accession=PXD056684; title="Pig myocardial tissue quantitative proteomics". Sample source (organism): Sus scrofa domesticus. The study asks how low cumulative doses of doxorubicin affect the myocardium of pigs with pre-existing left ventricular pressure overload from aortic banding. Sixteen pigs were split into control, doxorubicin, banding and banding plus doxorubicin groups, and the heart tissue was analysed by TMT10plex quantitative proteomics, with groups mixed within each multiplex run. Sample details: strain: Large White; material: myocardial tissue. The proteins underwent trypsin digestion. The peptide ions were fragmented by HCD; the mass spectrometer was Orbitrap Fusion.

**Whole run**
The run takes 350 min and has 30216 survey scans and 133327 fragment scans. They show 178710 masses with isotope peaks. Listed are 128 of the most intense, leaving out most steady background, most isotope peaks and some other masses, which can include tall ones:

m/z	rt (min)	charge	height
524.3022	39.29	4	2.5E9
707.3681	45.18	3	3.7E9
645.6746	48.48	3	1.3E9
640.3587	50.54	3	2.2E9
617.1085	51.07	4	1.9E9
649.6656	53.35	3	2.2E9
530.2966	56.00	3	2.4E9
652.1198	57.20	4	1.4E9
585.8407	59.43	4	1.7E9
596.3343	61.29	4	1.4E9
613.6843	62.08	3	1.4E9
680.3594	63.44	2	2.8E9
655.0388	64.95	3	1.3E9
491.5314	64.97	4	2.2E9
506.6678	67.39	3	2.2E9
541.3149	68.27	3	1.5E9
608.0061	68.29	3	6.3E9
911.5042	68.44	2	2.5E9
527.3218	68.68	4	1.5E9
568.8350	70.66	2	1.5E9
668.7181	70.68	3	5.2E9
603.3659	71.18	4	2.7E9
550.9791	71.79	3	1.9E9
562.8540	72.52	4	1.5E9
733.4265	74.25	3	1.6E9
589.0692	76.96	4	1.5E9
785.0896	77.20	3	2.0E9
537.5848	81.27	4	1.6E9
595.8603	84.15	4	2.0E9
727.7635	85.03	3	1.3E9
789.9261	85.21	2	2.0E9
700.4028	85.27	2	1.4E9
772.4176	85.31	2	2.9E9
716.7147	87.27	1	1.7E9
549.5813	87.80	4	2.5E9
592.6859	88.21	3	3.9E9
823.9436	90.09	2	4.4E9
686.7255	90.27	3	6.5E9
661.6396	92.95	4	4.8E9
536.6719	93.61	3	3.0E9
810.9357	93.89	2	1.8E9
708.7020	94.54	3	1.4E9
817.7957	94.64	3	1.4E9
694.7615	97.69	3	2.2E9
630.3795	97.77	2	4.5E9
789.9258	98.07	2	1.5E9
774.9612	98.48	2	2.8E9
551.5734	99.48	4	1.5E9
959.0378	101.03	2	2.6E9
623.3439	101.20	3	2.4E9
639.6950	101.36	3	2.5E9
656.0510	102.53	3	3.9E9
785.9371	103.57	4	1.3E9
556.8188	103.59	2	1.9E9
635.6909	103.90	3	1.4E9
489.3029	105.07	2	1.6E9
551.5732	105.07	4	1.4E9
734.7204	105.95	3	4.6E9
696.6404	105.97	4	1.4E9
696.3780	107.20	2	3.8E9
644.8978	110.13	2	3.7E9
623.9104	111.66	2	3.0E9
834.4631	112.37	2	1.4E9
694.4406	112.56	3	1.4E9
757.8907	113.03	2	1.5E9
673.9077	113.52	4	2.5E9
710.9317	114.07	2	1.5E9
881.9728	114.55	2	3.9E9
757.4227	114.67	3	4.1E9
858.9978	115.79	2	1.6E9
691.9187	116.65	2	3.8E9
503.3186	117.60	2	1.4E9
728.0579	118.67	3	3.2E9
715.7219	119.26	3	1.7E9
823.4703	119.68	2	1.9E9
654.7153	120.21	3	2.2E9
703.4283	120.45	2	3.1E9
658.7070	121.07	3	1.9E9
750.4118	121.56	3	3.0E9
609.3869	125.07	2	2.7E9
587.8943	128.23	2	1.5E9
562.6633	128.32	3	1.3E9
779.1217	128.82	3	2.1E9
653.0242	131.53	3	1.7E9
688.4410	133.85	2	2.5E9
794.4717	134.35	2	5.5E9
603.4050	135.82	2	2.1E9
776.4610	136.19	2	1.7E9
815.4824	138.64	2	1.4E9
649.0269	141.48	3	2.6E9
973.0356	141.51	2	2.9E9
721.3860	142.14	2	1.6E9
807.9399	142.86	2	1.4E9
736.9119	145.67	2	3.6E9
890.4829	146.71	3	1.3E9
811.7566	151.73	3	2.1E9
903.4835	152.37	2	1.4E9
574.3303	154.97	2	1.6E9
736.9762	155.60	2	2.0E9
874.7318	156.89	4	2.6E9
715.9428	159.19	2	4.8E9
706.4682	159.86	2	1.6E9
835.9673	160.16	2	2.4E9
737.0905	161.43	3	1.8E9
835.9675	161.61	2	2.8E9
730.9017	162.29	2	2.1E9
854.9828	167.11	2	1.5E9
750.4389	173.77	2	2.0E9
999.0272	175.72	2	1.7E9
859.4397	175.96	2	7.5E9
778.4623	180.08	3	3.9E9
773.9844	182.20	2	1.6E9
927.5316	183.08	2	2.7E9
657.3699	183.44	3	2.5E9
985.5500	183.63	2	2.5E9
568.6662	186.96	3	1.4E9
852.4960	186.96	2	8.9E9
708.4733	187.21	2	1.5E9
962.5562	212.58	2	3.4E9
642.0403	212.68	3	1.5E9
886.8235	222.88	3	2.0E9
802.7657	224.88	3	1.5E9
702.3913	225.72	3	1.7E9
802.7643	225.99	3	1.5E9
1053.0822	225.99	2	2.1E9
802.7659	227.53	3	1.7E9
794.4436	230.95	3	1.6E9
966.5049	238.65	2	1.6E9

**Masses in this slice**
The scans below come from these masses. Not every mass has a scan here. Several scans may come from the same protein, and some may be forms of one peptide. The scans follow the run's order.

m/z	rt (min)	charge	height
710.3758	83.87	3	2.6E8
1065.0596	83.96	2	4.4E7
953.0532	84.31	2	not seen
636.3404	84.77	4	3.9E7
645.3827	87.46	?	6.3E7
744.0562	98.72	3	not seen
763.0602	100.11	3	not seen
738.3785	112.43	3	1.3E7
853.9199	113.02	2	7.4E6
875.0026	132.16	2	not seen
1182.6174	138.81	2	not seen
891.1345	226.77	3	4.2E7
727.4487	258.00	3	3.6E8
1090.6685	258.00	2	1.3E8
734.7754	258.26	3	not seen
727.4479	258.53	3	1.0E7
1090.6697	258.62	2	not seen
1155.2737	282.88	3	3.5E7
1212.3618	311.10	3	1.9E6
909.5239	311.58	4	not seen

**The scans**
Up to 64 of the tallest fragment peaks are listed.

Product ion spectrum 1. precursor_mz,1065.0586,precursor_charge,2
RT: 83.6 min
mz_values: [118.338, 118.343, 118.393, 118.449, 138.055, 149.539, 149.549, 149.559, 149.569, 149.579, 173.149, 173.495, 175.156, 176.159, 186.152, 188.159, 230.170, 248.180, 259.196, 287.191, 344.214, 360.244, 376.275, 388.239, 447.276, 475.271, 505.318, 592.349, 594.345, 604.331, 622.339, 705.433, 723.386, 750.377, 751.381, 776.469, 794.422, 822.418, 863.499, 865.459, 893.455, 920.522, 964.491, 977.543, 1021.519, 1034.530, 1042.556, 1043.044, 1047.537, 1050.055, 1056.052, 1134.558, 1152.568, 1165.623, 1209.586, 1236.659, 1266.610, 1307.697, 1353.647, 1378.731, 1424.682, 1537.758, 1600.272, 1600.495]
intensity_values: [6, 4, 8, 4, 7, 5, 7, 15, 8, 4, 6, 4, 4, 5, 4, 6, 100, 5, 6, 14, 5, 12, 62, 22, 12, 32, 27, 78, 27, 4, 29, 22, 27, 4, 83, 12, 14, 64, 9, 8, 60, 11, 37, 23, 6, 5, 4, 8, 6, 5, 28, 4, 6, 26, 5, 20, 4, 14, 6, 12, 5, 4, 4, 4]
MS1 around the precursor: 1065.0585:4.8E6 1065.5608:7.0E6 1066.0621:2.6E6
Fragment matches:
* 376.28 = y1
* 505.32 = y2
* 592.35 = y3
* 705.43 = y4
* 776.47 = y5
* 863.50 = y6
* 920.52 = y7
* 977.54 = y8
* 1165.62 = y10
* 1236.66 = y11
* 1307.70 = y12
* 1378.73 = y13
* 287.19 = b1
* 388.24 = b2
* 475.27 = b3
* 622.34 = b4
* 751.38 = b5
* 822.42 = b6
* 893.46 = b7
* 964.49 = b8
* 1152.57 = b10
* 1209.59 = b11
* 1266.61 = b12
* 1353.65 = b13
* 1424.68 = b14
* 1537.76 = b15
* 604.33 = b4-H2O
* 1047.54 = b9-H2O
* 1134.56 = b10-H2O
* 259.20 = a1
* 360.24 = a2
* 447.28 = a3
* 594.35 = a4
* 723.39 = a5
* 794.42 = a6
* 865.46 = a7
* 1056.05 = precursor-H2O++
* 230.17 = tag ion
Match: [+229.1629]-GTSFEAAATSGGSAISEK[+229.1629]
Certainty: 0.99
Protein: Electron transfer flavoprotein subunit alpha (A0A480V4D8)

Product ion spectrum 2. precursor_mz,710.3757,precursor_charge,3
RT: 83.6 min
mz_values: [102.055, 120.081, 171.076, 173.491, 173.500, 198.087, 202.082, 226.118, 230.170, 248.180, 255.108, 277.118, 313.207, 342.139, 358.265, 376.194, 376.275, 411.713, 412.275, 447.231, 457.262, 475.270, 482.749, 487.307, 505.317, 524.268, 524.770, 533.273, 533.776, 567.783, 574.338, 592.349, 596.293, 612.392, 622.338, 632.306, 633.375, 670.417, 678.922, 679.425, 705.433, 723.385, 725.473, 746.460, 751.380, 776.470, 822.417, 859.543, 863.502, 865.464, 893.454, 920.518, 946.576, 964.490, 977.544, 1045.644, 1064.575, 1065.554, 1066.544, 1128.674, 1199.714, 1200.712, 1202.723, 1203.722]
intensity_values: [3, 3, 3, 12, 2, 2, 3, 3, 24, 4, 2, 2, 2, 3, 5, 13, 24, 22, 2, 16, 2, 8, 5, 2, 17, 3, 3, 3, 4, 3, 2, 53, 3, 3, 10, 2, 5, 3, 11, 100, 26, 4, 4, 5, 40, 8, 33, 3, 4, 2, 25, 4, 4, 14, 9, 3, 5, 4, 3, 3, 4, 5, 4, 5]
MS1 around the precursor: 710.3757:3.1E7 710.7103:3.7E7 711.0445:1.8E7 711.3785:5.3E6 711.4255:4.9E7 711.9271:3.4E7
Same neutral mass as scan 1, in a different charge state and at about the same time. Shared peaks include that scan's y1, y2, y3, y4, y5, y6, y7 and y8.
Fragment matches:
* 376.28 = y1
* 505.32 = y2
* 592.35 = y3
* 705.43 = y4
* 776.47 = y5
* 863.50 = y6
* 920.52 = y7
* 977.54 = y8
* 1064.58 = y9
* 475.27 = b3
* 622.34 = b4
* 751.38 = b5
* 822.42 = b6
* 893.45 = b7
* 964.49 = b8
* 358.27 = y1-H2O
* 487.31 = y2-H2O
* 574.34 = y3-H2O
* 457.26 = b3-H2O
* 723.39 = a5
* 865.46 = a7
* 202.08 = SGG internal
* 277.12 = FE internal
* 102.06 = imm. E
* 120.08 = imm. F
* 230.17 = tag ion
Match: [+229.1629]-GTSFEAAATSGGSAISEK[+229.1629]
Certainty: 0.99
Protein: Electron transfer flavoprotein subunit alpha (A0A480V4D8)

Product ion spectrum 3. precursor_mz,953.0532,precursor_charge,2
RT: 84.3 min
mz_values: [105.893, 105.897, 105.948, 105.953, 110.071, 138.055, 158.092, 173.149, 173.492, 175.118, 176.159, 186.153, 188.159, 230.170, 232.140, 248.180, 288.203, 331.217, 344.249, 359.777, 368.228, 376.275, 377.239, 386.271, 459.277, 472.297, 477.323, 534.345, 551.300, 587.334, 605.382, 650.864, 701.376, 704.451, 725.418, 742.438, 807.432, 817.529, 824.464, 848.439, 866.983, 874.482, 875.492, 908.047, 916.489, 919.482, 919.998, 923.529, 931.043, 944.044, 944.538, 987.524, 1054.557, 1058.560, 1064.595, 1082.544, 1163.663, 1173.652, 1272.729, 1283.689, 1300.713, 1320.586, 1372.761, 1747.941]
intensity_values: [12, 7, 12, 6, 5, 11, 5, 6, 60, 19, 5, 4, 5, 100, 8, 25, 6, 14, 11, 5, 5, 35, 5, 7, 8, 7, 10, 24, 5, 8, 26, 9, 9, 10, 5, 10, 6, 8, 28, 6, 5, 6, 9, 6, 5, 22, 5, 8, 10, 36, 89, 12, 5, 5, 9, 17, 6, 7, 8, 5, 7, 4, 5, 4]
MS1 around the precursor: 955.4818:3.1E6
Fragment matches:
* 376.28 = y1
* 477.32 = y2
* 534.35 = y3
* 605.38 = y4
* 704.45 = y5
* 817.53 = y6
* 1064.60 = y8
* 1163.66 = y9
* 386.27 = b1
* 742.44 = b5
* 1300.71 = b10
* 650.86 = b10++
* 725.42 = b5-NH3
* 1283.69 = b10-NH3
* 1272.73 = a10
* 944.04 = precursor-H2O++
* 944.54 = precursor-NH3++
* 230.17 = tag ion
Match: [+229.1629]-RLGGEVSC[+57.0215]LVAGTK[+229.1629]
Certainty: 0.99
Protein: Electron transfer flavoprotein subunit alpha (A0A480V4D8)

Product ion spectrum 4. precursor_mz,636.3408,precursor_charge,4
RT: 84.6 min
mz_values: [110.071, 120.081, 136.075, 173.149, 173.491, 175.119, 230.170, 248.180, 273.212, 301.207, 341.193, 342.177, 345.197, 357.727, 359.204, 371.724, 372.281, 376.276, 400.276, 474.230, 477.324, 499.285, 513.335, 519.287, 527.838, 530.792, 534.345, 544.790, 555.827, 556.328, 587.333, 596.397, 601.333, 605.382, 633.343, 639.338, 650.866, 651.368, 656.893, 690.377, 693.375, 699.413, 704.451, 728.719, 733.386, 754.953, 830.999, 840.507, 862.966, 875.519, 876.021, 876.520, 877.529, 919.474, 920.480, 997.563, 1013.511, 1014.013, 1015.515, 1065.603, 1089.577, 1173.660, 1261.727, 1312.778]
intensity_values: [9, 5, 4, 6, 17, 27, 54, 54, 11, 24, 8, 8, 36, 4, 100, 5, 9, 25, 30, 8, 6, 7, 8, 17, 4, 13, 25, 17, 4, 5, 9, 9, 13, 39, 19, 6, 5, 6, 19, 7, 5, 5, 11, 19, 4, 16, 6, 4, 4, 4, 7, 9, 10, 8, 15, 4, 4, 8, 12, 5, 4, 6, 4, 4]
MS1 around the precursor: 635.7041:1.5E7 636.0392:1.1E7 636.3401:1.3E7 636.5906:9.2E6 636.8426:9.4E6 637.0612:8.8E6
Fragment matches: no ion series assigned
Match: no reliable match

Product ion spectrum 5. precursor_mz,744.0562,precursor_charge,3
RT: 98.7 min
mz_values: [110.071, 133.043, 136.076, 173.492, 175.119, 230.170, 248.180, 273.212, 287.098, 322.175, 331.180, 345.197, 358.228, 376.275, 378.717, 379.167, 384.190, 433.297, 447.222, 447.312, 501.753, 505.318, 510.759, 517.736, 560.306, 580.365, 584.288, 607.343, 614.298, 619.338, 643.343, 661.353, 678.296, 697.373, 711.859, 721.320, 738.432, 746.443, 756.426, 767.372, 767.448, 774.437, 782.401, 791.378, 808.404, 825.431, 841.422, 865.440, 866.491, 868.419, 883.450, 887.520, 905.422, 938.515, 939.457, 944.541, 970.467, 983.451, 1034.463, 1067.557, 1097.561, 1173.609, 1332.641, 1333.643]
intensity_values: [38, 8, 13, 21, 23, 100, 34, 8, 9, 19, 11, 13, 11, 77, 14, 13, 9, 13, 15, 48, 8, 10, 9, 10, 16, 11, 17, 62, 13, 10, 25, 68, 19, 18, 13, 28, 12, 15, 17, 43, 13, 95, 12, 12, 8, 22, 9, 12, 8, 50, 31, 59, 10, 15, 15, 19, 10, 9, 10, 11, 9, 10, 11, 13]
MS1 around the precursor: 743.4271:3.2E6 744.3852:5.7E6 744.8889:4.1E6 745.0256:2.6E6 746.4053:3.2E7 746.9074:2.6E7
Fragment matches:
* 376.28 = y1
* 433.30 = y2
* 580.37 = y3
* 738.43 = y5
* 866.49 = y7
* 1097.56 = y9
* 358.23 = b1
* 619.34 = b3
* 782.40 = b4
* 883.45 = b5
* 510.76 = b6++
* 865.44 = b5-H2O
* 501.75 = b6-H2O++
* 110.07 = imm. H
* 133.04 = imm. C(cam)
* 136.08 = imm. Y
* 230.17 = tag ion
Match: [+229.1629]-QFNYTHIC[+57.0215]AGASAFGK[+229.1629]
Certainty: 0.99
Protein: Electron transfer flavoprotein subunit alpha (A0A480V4D8)

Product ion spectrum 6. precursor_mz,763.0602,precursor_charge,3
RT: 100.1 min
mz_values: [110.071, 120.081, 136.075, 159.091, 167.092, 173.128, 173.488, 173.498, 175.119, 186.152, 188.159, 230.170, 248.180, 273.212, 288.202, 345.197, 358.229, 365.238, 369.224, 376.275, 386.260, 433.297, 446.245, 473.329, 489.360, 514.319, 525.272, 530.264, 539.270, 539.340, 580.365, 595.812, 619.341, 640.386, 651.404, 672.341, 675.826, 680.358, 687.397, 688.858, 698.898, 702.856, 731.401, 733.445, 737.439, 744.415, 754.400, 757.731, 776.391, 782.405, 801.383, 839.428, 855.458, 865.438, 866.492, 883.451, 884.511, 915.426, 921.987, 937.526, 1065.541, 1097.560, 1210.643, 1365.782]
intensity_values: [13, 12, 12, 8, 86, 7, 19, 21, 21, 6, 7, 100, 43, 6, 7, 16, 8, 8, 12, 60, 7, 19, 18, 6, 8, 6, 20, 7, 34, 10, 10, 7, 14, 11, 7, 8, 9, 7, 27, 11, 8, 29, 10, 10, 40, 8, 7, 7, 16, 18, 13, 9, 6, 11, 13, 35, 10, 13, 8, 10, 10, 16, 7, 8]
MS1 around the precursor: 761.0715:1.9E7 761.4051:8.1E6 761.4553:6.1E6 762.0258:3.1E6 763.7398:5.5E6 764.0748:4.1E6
Compared with scan 5, this peptide measures about 57.01 Da heavier. Shared peaks include scan 5's b3, b4, b5, y1, y2, y3, y7 and y9. Shifted by that mass, divided by the ion's charge: that scan's b6++ to 539.27.
Fragment matches:
* 376.28 = y1
* 433.30 = y2
* 580.37 = y3
* 651.40 = y4
* 866.49 = y7
* 937.53 = y8
* 1097.56 = y9
* 1210.64 = y10
* 358.23 = b1
* 619.34 = b3
* 782.41 = b4
* 883.45 = b5
* 539.27 = b6++
* 595.81 = b7++
* 675.83 = b8++
* 865.44 = b5-H2O
* 530.26 = b6-H2O++
* 855.46 = a5
* 110.07 = imm. H
* 120.08 = imm. F
* 136.08 = imm. Y
* 230.17 = tag ion
Match: [+229.1629]-QFNYTH[+57.0215]IC[+57.0215]AGASAFGK[+229.1629]
Certainty: 0.90
Protein: Electron transfer flavoprotein subunit alpha (A0A480V4D8)

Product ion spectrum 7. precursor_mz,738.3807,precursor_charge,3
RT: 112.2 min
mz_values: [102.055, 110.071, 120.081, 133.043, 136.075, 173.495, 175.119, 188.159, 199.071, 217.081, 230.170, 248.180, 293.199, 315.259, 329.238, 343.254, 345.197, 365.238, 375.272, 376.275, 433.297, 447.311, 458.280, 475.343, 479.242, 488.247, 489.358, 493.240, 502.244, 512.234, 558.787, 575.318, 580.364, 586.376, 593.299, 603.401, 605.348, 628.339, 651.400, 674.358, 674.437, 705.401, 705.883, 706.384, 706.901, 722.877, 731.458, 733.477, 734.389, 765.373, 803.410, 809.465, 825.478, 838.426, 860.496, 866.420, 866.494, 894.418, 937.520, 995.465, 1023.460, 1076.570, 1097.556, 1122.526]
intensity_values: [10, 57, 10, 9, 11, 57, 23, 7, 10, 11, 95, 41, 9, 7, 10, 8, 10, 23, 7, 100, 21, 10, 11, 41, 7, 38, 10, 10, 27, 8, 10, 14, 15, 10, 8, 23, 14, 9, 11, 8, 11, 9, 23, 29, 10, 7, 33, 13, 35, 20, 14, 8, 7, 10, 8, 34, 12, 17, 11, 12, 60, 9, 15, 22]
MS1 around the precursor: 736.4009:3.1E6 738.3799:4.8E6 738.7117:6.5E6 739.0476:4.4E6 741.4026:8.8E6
Fragment matches:
* 376.28 = y1
* 433.30 = y2
* 580.36 = y3
* 651.40 = y4
* 809.47 = y6
* 866.49 = y7
* 937.52 = y8
* 1097.56 = y9
* 674.36 = y11++
* 765.37 = b4
* 866.42 = b5
* 502.24 = b6++
* 558.79 = b7++
* 493.24 = b6-H2O++
* 838.43 = a5
* 110.07 = imm. H
* 120.08 = imm. F
* 133.04 = imm. C(cam)
* 136.08 = imm. Y
* 230.17 = tag ion
Match: [+229.1629]-Q[-17.0265]FNYTHIC[+57.0215]AGASAFGK[+229.1629]
Certainty: 0.35
Other candidates: [+229.1629]-QFN[-17.0265]YTHIC[+57.0215]AGASAFGK[+229.1629] (confidence 0.35)
Localization is not certain.
Protein: Electron transfer flavoprotein subunit alpha (A0A480V4D8), if the peptide is right

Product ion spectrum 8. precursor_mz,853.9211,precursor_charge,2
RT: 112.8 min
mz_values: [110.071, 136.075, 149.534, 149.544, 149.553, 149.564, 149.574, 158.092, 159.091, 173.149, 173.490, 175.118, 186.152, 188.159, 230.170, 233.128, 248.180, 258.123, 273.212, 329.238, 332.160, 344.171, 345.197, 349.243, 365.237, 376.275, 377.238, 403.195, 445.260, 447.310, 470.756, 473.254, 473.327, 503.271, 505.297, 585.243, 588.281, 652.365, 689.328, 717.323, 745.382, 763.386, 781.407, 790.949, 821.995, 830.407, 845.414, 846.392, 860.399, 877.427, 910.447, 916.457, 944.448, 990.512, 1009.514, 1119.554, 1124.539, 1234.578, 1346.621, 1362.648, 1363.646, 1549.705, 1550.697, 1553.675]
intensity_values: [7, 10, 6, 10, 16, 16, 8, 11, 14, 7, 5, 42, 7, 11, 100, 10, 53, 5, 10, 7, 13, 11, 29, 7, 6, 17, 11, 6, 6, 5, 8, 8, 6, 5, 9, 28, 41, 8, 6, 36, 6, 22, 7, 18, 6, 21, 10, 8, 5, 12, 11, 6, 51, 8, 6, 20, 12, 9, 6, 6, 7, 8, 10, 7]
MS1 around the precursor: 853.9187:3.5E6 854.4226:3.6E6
Fragment matches:
* 175.12 = y1
* 503.27 = y4
* 763.39 = y6
* 877.43 = y7
* 990.51 = y8
* 1119.55 = y9
* 1234.58 = y10
* 1362.65 = y11
* 345.20 = b1
* 473.25 = b2
* 588.28 = b3
* 717.32 = b4
* 830.41 = b5
* 944.45 = b6
* 158.09 = y1-NH3
* 344.17 = y2-NH3
* 860.40 = y7-NH3
* 445.26 = a2
* 689.33 = a4
* 916.46 = a6
* 258.12 = AW internal
* 332.16 = PYA internal
* 403.20 = PYAA internal
* 136.08 = imm. Y
* 159.09 = imm. W
* 230.17 = tag ion
* 1363.65 = y11 M+1
Match: [+229.1629]-DQDELNPYAAWR
Certainty: 0.99
Protein: Mitochondrial import inner membrane translocase subunit TIM44 (A0A8D1BWK3)
Looks chimeric with: [+229.1629]-FQFEEVDC[+57.0215]SYR [z=2] - b2 505.30, y4 585.24, b3 652.37, b4 781.41, b5 910.45, b6 1009.51, b7 1124.54

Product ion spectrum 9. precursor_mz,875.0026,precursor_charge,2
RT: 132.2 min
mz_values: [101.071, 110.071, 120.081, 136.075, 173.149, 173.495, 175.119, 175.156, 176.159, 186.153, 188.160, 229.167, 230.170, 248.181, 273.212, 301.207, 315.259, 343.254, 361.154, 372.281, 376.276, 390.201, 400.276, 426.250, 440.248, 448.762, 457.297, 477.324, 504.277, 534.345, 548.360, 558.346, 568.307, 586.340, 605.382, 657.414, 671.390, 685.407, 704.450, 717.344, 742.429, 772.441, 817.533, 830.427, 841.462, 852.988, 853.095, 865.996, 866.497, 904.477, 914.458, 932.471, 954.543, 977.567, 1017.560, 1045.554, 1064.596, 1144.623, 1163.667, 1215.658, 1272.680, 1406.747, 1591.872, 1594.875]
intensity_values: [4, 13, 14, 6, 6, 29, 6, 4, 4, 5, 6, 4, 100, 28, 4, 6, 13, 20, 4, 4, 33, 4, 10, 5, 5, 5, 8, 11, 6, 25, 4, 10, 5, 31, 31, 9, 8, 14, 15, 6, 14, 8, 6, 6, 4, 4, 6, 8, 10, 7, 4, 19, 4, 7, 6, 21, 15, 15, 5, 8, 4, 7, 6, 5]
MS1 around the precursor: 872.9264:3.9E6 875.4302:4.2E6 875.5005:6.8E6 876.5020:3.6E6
Against scan 3, this peptide measures about 156.10 Da lighter. Recurring here: that scan's y1, y2, y3, y4, y5, y6, y8 and y9. Shifted by that mass: scan 3's b5 to 586.34 (b4 here), b10 to 1144.62 (b9 here).
Fragment matches:
* 376.28 = y1
* 477.32 = y2
* 534.35 = y3
* 605.38 = y4
* 704.45 = y5
* 817.53 = y6
* 977.57 = y7
* 1064.60 = y8
* 1163.67 = y9
* 1406.75 = y12
* 343.25 = b1
* 400.28 = b2
* 457.30 = b3
* 586.34 = b4
* 685.41 = b5
* 772.44 = b6
* 932.47 = b7
* 1045.55 = b8
* 1144.62 = b9
* 1215.66 = b10
* 1272.68 = b11
* 914.46 = b7-H2O
* 315.26 = a1
* 372.28 = a2
* 558.35 = a4
* 657.41 = a5
* 904.48 = a7
* 1017.56 = a8
* 866.00 = precursor-H2O++
* 866.50 = precursor-NH3++
* 361.15 = SC[+57.0215]L internal
* 230.17 = tag ion
Match: [+229.1629]-LGGEVSC[+57.0215]LVAGTK[+229.1629]
Certainty: 0.99
Protein: Electron transfer flavoprotein subunit alpha (A0A480V4D8)

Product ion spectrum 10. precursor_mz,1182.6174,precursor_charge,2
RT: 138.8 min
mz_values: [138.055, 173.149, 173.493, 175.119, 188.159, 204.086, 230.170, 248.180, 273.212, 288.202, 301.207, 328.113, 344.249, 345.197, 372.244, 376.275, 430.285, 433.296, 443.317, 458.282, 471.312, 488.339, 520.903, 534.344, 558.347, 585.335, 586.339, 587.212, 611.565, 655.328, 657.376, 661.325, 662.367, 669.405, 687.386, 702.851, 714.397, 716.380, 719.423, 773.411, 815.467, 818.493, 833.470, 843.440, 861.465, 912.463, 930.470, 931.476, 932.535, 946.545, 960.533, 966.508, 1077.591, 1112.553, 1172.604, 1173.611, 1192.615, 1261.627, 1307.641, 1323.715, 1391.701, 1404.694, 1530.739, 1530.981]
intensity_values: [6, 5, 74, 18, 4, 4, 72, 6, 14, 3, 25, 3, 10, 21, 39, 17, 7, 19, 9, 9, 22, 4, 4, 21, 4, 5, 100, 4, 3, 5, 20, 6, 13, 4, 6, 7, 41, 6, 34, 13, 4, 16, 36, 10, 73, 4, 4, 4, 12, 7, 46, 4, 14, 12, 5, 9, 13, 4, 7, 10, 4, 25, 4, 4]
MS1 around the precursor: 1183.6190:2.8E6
Fragment matches:
* 376.28 = y1
* 433.30 = y2
* 534.34 = y3
* 719.42 = y5
* 818.49 = y6
* 946.55 = y7
* 1077.59 = y8
* 1192.62 = y9
* 1307.64 = y10
* 1404.69 = y11
* 702.85 = y11++
* 301.21 = b1
* 372.24 = b2
* 471.31 = b3
* 586.34 = b4
* 657.38 = b5
* 714.40 = b6
* 861.47 = b7
* 960.53 = b8
* 1172.60 = b10
* 273.21 = a1
* 344.25 = a2
* 443.32 = a3
* 558.35 = a4
* 833.47 = a7
* 932.54 = a8
* 1173.61 = precursor-H2O++
* 328.11 = PN[+0.9840]D internal
* 587.21 = PN[+0.9840]DMQ internal
* 230.17 = tag ion
Match: [+229.1629]-AAVDAGFVPN[+0.9840]DMQVGQTGK[+229.1629]
Certainty: 0.99
Protein: Electron transfer flavoprotein subunit alpha (A0A480V4D8)

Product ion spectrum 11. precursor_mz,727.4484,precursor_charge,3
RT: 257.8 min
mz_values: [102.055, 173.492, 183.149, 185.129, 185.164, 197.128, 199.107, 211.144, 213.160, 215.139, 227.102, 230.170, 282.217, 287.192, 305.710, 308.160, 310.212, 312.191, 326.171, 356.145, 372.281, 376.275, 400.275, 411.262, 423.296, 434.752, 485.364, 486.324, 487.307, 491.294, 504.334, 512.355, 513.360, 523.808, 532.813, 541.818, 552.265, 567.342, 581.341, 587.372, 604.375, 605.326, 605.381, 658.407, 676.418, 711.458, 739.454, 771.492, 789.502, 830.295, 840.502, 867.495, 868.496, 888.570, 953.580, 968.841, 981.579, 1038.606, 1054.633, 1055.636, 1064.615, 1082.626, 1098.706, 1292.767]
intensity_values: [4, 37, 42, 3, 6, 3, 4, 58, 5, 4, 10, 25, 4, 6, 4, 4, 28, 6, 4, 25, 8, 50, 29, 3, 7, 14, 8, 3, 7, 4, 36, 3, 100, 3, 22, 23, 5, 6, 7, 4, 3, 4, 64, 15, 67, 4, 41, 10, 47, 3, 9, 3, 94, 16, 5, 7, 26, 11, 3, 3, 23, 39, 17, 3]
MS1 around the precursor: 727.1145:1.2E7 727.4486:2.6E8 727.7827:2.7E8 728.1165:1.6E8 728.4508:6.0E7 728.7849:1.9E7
Fragment matches:
* 376.28 = y1
* 504.33 = y2
* 605.38 = y3
* 676.42 = y4
* 789.50 = y5
* 888.57 = y6
* 1098.71 = y8
* 287.19 = b1
* 400.28 = b2
* 513.36 = b3
* 739.45 = b5
* 868.50 = b6
* 981.58 = b7
* 1082.63 = b8
* 1292.77 = b10
* 486.32 = y2-H2O
* 487.31 = y2-NH3
* 587.37 = y3-H2O
* 658.41 = y4-H2O
* 771.49 = y5-H2O
* 1064.62 = b8-H2O
* 372.28 = a2
* 485.36 = a3
* 711.46 = a5
* 840.50 = a6
* 953.58 = a7
* 1054.63 = a8
* 183.15 = LP-CO internal
* 185.13 = LA internal
* 185.16 = LV-CO internal
* 197.13 = LT-H2O internal
* 199.11 = TP internal
* 211.14 = LP internal
* 213.16 = LV internal
* 215.14 = LT internal
* 227.10 = PE internal
* 310.21 = PLV internal
* 312.19 = LTP internal
* 356.15 = PEE internal
* 411.26 = TPLV internal
* 423.30 = PLVL internal
* 102.06 = imm. E
* 230.17 = tag ion
* 1055.64 = a8 M+1
Match: [+229.1629]-GLLPEELTPLVLATQK[+229.1629]
Certainty: 0.99
Protein: Electron transfer flavoprotein subunit alpha (A0A480V4D8)

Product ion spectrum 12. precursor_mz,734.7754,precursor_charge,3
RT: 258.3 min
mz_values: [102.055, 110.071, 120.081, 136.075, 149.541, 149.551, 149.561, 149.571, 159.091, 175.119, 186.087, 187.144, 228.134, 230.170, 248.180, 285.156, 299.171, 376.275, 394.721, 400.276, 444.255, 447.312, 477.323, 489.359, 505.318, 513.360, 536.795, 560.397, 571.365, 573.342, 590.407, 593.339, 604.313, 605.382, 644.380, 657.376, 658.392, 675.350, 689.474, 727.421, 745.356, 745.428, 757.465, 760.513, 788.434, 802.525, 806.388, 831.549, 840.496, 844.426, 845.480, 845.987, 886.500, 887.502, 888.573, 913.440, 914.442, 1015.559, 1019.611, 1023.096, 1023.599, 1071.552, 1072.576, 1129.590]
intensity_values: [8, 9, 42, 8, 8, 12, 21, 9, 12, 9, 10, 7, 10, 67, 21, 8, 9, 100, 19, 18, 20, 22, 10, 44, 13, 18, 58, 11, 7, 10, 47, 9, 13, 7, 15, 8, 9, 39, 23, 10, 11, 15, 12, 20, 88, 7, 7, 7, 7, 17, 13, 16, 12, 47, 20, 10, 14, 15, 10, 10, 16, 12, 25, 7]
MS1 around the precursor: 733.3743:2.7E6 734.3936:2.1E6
Fragment matches:
* 376.28 = y1
* 489.36 = y2
* 689.47 = y4
* 760.51 = y5
* 888.57 = y6
* 571.37 = b3
* 657.38 = b8++
* 120.08 = imm. F
* 136.08 = imm. Y
* 230.17 = tag ion
Match: [+229.1629]-LLDFRLYYQATVIK[+229.1629] selected as M+1
Certainty: 0.80

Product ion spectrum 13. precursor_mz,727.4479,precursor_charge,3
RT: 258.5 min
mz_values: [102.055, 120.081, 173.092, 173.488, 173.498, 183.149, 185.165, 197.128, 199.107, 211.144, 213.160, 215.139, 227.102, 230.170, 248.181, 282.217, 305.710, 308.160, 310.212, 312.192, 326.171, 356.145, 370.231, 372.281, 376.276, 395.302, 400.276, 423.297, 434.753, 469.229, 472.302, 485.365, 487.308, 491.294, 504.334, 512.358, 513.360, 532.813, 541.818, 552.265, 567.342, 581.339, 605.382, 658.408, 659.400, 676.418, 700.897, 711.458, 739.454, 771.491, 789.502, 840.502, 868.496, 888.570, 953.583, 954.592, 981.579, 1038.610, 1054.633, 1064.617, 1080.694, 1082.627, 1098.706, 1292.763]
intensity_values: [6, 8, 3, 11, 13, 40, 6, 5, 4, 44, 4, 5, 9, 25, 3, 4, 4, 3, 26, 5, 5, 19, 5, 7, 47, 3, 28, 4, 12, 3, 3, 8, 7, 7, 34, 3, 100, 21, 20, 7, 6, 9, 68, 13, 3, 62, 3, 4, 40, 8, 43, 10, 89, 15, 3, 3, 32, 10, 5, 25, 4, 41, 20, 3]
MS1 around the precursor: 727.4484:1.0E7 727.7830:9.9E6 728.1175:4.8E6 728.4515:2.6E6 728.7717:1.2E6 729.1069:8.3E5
Same precursor as scan 11. The peaks in common include that scan's b10, y1, y2, y3, y4, y5, y6 and y8.
Fragment matches:
* 376.28 = y1
* 504.33 = y2
* 605.38 = y3
* 676.42 = y4
* 789.50 = y5
* 888.57 = y6
* 1098.71 = y8
* 400.28 = b2
* 513.36 = b3
* 739.45 = b5
* 868.50 = b6
* 981.58 = b7
* 1082.63 = b8
* 1292.76 = b10
* 487.31 = y2-NH3
* 658.41 = y4-H2O
* 771.49 = y5-H2O
* 1080.69 = y8-H2O
* 1064.62 = b8-H2O
* 372.28 = a2
* 485.37 = a3
* 711.46 = a5
* 840.50 = a6
* 953.58 = a7
* 1054.63 = a8
* 173.09 = AT internal
* 183.15 = LP-CO internal
* 185.17 = LV-CO internal
* 197.13 = LT-H2O internal
* 199.11 = TP internal
* 211.14 = LP internal
* 213.16 = LV internal
* 215.14 = LT internal
* 227.10 = PE internal
* 310.21 = PLV internal
* 312.19 = LTP internal
* 356.15 = PEE internal
* 423.30 = PLVL internal
* 469.23 = LPEE internal
* 102.06 = imm. E
* 230.17 = tag ion
* 954.59 = a7 M+1
Match: [+229.1629]-GLLPEELTPLVLATQK[+229.1629]
Certainty: 0.99
Protein: Electron transfer flavoprotein subunit alpha (A0A480V4D8)

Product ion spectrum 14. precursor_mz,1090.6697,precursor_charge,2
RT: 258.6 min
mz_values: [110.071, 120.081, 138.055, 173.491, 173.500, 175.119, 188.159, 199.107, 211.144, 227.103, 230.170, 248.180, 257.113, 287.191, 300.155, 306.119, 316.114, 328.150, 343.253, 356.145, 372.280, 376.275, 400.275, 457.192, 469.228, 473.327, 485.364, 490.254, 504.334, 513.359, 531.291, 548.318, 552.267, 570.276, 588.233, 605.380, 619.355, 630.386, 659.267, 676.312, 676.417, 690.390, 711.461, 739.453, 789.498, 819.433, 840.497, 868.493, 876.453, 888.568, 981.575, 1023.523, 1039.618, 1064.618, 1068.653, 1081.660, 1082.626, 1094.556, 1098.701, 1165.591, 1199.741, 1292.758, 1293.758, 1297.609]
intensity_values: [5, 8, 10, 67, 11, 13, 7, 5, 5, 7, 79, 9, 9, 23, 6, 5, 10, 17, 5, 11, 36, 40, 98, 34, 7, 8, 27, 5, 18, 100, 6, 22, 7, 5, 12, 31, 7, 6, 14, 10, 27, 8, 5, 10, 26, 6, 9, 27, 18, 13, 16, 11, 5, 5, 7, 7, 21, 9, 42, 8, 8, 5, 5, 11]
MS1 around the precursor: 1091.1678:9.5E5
Same neutral mass as scan 11, in a different charge state. Recurring here: scan 11's b10, y1, y2, y3, y4, y5, y6 and y8.
Fragment matches:
* 376.28 = y1
* 504.33 = y2
* 605.38 = y3
* 676.42 = y4
* 789.50 = y5
* 888.57 = y6
* 1098.70 = y8
* 1199.74 = y9
* 287.19 = b1
* 400.28 = b2
* 513.36 = b3
* 739.45 = b5
* 868.49 = b6
* 981.58 = b7
* 1082.63 = b8
* 1292.76 = b10
* 1064.62 = b8-H2O
* 372.28 = a2
* 485.36 = a3
* 711.46 = a5
* 840.50 = a6
* 1081.66 = precursor-H2O++
* 199.11 = TP internal
* 211.14 = LP internal
* 227.10 = PE internal
* 356.15 = PEE internal
* 469.23 = LPEE internal
* 570.28 = PEELT internal
* 230.17 = tag ion
* 1293.76 = b10 M+1
Match: [+229.1629]-GLLPEELTPLVLATQK[+229.1629]
Certainty: 0.99
Protein: Electron transfer flavoprotein subunit alpha (A0A480V4D8)

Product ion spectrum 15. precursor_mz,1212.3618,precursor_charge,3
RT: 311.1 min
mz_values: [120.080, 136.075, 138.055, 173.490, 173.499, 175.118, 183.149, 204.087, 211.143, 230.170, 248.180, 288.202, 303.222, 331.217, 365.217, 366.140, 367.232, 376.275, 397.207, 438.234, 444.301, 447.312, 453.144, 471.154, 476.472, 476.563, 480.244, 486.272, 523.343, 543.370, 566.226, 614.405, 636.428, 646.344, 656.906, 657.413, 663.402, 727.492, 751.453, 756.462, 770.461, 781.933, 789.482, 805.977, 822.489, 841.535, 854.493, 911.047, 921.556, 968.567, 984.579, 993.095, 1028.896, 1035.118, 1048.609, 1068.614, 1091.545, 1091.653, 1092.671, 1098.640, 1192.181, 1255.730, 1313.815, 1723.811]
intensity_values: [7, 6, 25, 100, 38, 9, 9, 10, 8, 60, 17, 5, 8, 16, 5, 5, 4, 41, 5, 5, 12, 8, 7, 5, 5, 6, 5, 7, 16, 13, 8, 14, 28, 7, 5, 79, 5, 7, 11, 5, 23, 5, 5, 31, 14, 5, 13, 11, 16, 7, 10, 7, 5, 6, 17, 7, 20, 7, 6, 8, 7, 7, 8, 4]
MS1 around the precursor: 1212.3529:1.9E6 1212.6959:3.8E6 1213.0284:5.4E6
Fragment matches:
* 376.28 = y1
* 523.34 = y2
* 636.43 = y3
* 751.45 = y4
* 822.49 = y5
* 921.56 = y6
* 1091.65 = y8
* 331.22 = b1
* 444.30 = b2
* 543.37 = b3
* 614.41 = b4
* 727.49 = b5
* 841.54 = b6
* 1313.82 = b8
* 657.41 = b8++
* 770.46 = b10++
* 805.98 = b11++
* 911.05 = b13++
* 984.58 = b14++
* 1048.61 = b15++
* 303.22 = a1
* 183.15 = PI-CO internal
* 211.14 = PI internal
* 486.27 = PIFQ internal
* 120.08 = imm. F
* 136.08 = imm. Y
* 230.17 = tag ion
Match: [+229.1629]-TIVAINK[+229.1629]DPEAPIFQVADYGIVADLFK[+229.1629]
Certainty: 0.99
Protein: Electron transfer flavoprotein subunit alpha (A0A480V4D8)

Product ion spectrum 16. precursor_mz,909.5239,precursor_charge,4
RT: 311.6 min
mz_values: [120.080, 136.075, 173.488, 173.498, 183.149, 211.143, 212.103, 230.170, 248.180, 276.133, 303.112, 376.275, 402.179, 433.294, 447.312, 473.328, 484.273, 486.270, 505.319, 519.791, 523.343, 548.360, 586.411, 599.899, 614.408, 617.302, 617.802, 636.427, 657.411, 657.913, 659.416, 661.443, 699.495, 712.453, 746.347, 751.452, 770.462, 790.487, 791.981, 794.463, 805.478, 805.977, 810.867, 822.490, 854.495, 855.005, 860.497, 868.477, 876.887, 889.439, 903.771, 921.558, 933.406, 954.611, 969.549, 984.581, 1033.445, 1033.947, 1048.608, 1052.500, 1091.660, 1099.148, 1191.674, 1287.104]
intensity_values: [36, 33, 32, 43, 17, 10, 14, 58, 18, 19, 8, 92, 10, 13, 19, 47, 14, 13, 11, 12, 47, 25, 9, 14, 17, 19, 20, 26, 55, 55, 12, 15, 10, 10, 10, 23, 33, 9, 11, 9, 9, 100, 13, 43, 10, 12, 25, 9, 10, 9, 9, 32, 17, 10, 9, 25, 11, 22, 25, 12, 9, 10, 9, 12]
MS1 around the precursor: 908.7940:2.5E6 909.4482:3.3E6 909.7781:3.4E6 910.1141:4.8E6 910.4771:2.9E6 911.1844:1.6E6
The same neutral mass as scan 15, at another charge and at about the same time. Recurring here: that scan's b15++, y1, y2, y3, y4, y5, y6 and y8.
Fragment matches:
* 376.28 = y1
* 523.34 = y2
* 636.43 = y3
* 751.45 = y4
* 822.49 = y5
* 921.56 = y6
* 1091.66 = y8
* 614.41 = b4
* 599.90 = b7++
* 657.41 = b8++
* 770.46 = b10++
* 805.98 = b11++
* 984.58 = b14++
* 1048.61 = b15++
* 586.41 = a4
* 183.15 = PI-CO internal
* 211.14 = PI internal
* 276.13 = FQ internal
* 486.27 = PIFQ internal
* 120.08 = imm. F
* 136.08 = imm. Y
* 230.17 = tag ion
* 657.91 = b8++ M+1
Match: [+229.1629]-TIVAINK[+229.1629]DPEAPIFQVADYGIVADLFK[+229.1629]
Certainty: 0.99
Protein: Electron transfer flavoprotein subunit alpha (A0A480V4D8)

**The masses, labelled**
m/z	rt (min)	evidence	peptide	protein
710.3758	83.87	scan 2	[+229.1629]-GTSFEAAATSGGSAISEK[+229.1629]	Electron transfer flavoprotein subunit alpha (A0A480V4D8)
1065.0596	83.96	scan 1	[+229.1629]-GTSFEAAATSGGSAISEK[+229.1629]	Electron transfer flavoprotein subunit alpha (A0A480V4D8)
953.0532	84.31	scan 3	[+229.1629]-RLGGEVSC[+57.0215]LVAGTK[+229.1629]	Electron transfer flavoprotein subunit alpha (A0A480V4D8)
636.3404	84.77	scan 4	unknown	-
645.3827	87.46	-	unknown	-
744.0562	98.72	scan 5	[+229.1629]-QFNYTHIC[+57.0215]AGASAFGK[+229.1629]	Electron transfer flavoprotein subunit alpha (A0A480V4D8)
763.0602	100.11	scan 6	[+229.1629]-QFNYTH[+57.0215]IC[+57.0215]AGASAFGK[+229.1629]	Electron transfer flavoprotein subunit alpha (A0A480V4D8)
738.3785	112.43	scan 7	[+229.1629]-Q[-17.0265]FNYTHIC[+57.0215]AGASAFGK[+229.1629] (only a guess)	Electron transfer flavoprotein subunit alpha (A0A480V4D8), if the peptide is right
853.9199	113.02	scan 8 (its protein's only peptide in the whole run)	[+229.1629]-DQDELNPYAAWR	Mitochondrial import inner membrane translocase subunit TIM44 (A0A8D1BWK3) (rests on one peptide)
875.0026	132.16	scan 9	[+229.1629]-LGGEVSC[+57.0215]LVAGTK[+229.1629]	Electron transfer flavoprotein subunit alpha (A0A480V4D8)
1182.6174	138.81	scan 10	[+229.1629]-AAVDAGFVPN[+0.9840]DMQVGQTGK[+229.1629]	Electron transfer flavoprotein subunit alpha (A0A480V4D8)
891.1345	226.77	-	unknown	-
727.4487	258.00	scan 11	[+229.1629]-GLLPEELTPLVLATQK[+229.1629]	Electron transfer flavoprotein subunit alpha (A0A480V4D8)
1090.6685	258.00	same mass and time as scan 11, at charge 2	[+229.1629]-GLLPEELTPLVLATQK[+229.1629]	Electron transfer flavoprotein subunit alpha (A0A480V4D8)
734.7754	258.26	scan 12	[+229.1629]-LLDFRLYYQATVIK[+229.1629] selected as M+1 (uncertain)	-
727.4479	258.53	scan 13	[+229.1629]-GLLPEELTPLVLATQK[+229.1629]	Electron transfer flavoprotein subunit alpha (A0A480V4D8)
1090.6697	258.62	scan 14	[+229.1629]-GLLPEELTPLVLATQK[+229.1629]	Electron transfer flavoprotein subunit alpha (A0A480V4D8)
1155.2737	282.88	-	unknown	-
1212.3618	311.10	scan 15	[+229.1629]-TIVAINK[+229.1629]DPEAPIFQVADYGIVADLFK[+229.1629]	Electron transfer flavoprotein subunit alpha (A0A480V4D8)
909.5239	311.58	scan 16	[+229.1629]-TIVAINK[+229.1629]DPEAPIFQVADYGIVADLFK[+229.1629]	Electron transfer flavoprotein subunit alpha (A0A480V4D8)

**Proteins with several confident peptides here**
- Scans 1, 2, 3, 5, 6, 9, 10, 11, 13, 14, 15 and 16: 7 peptides of Electron transfer flavoprotein subunit alpha (A0A480V4D8). These scans cover residues 46-59, 86-117, 170-187, 250-268 and 295-321 of its 333 residues. Scan 7 may belong here too.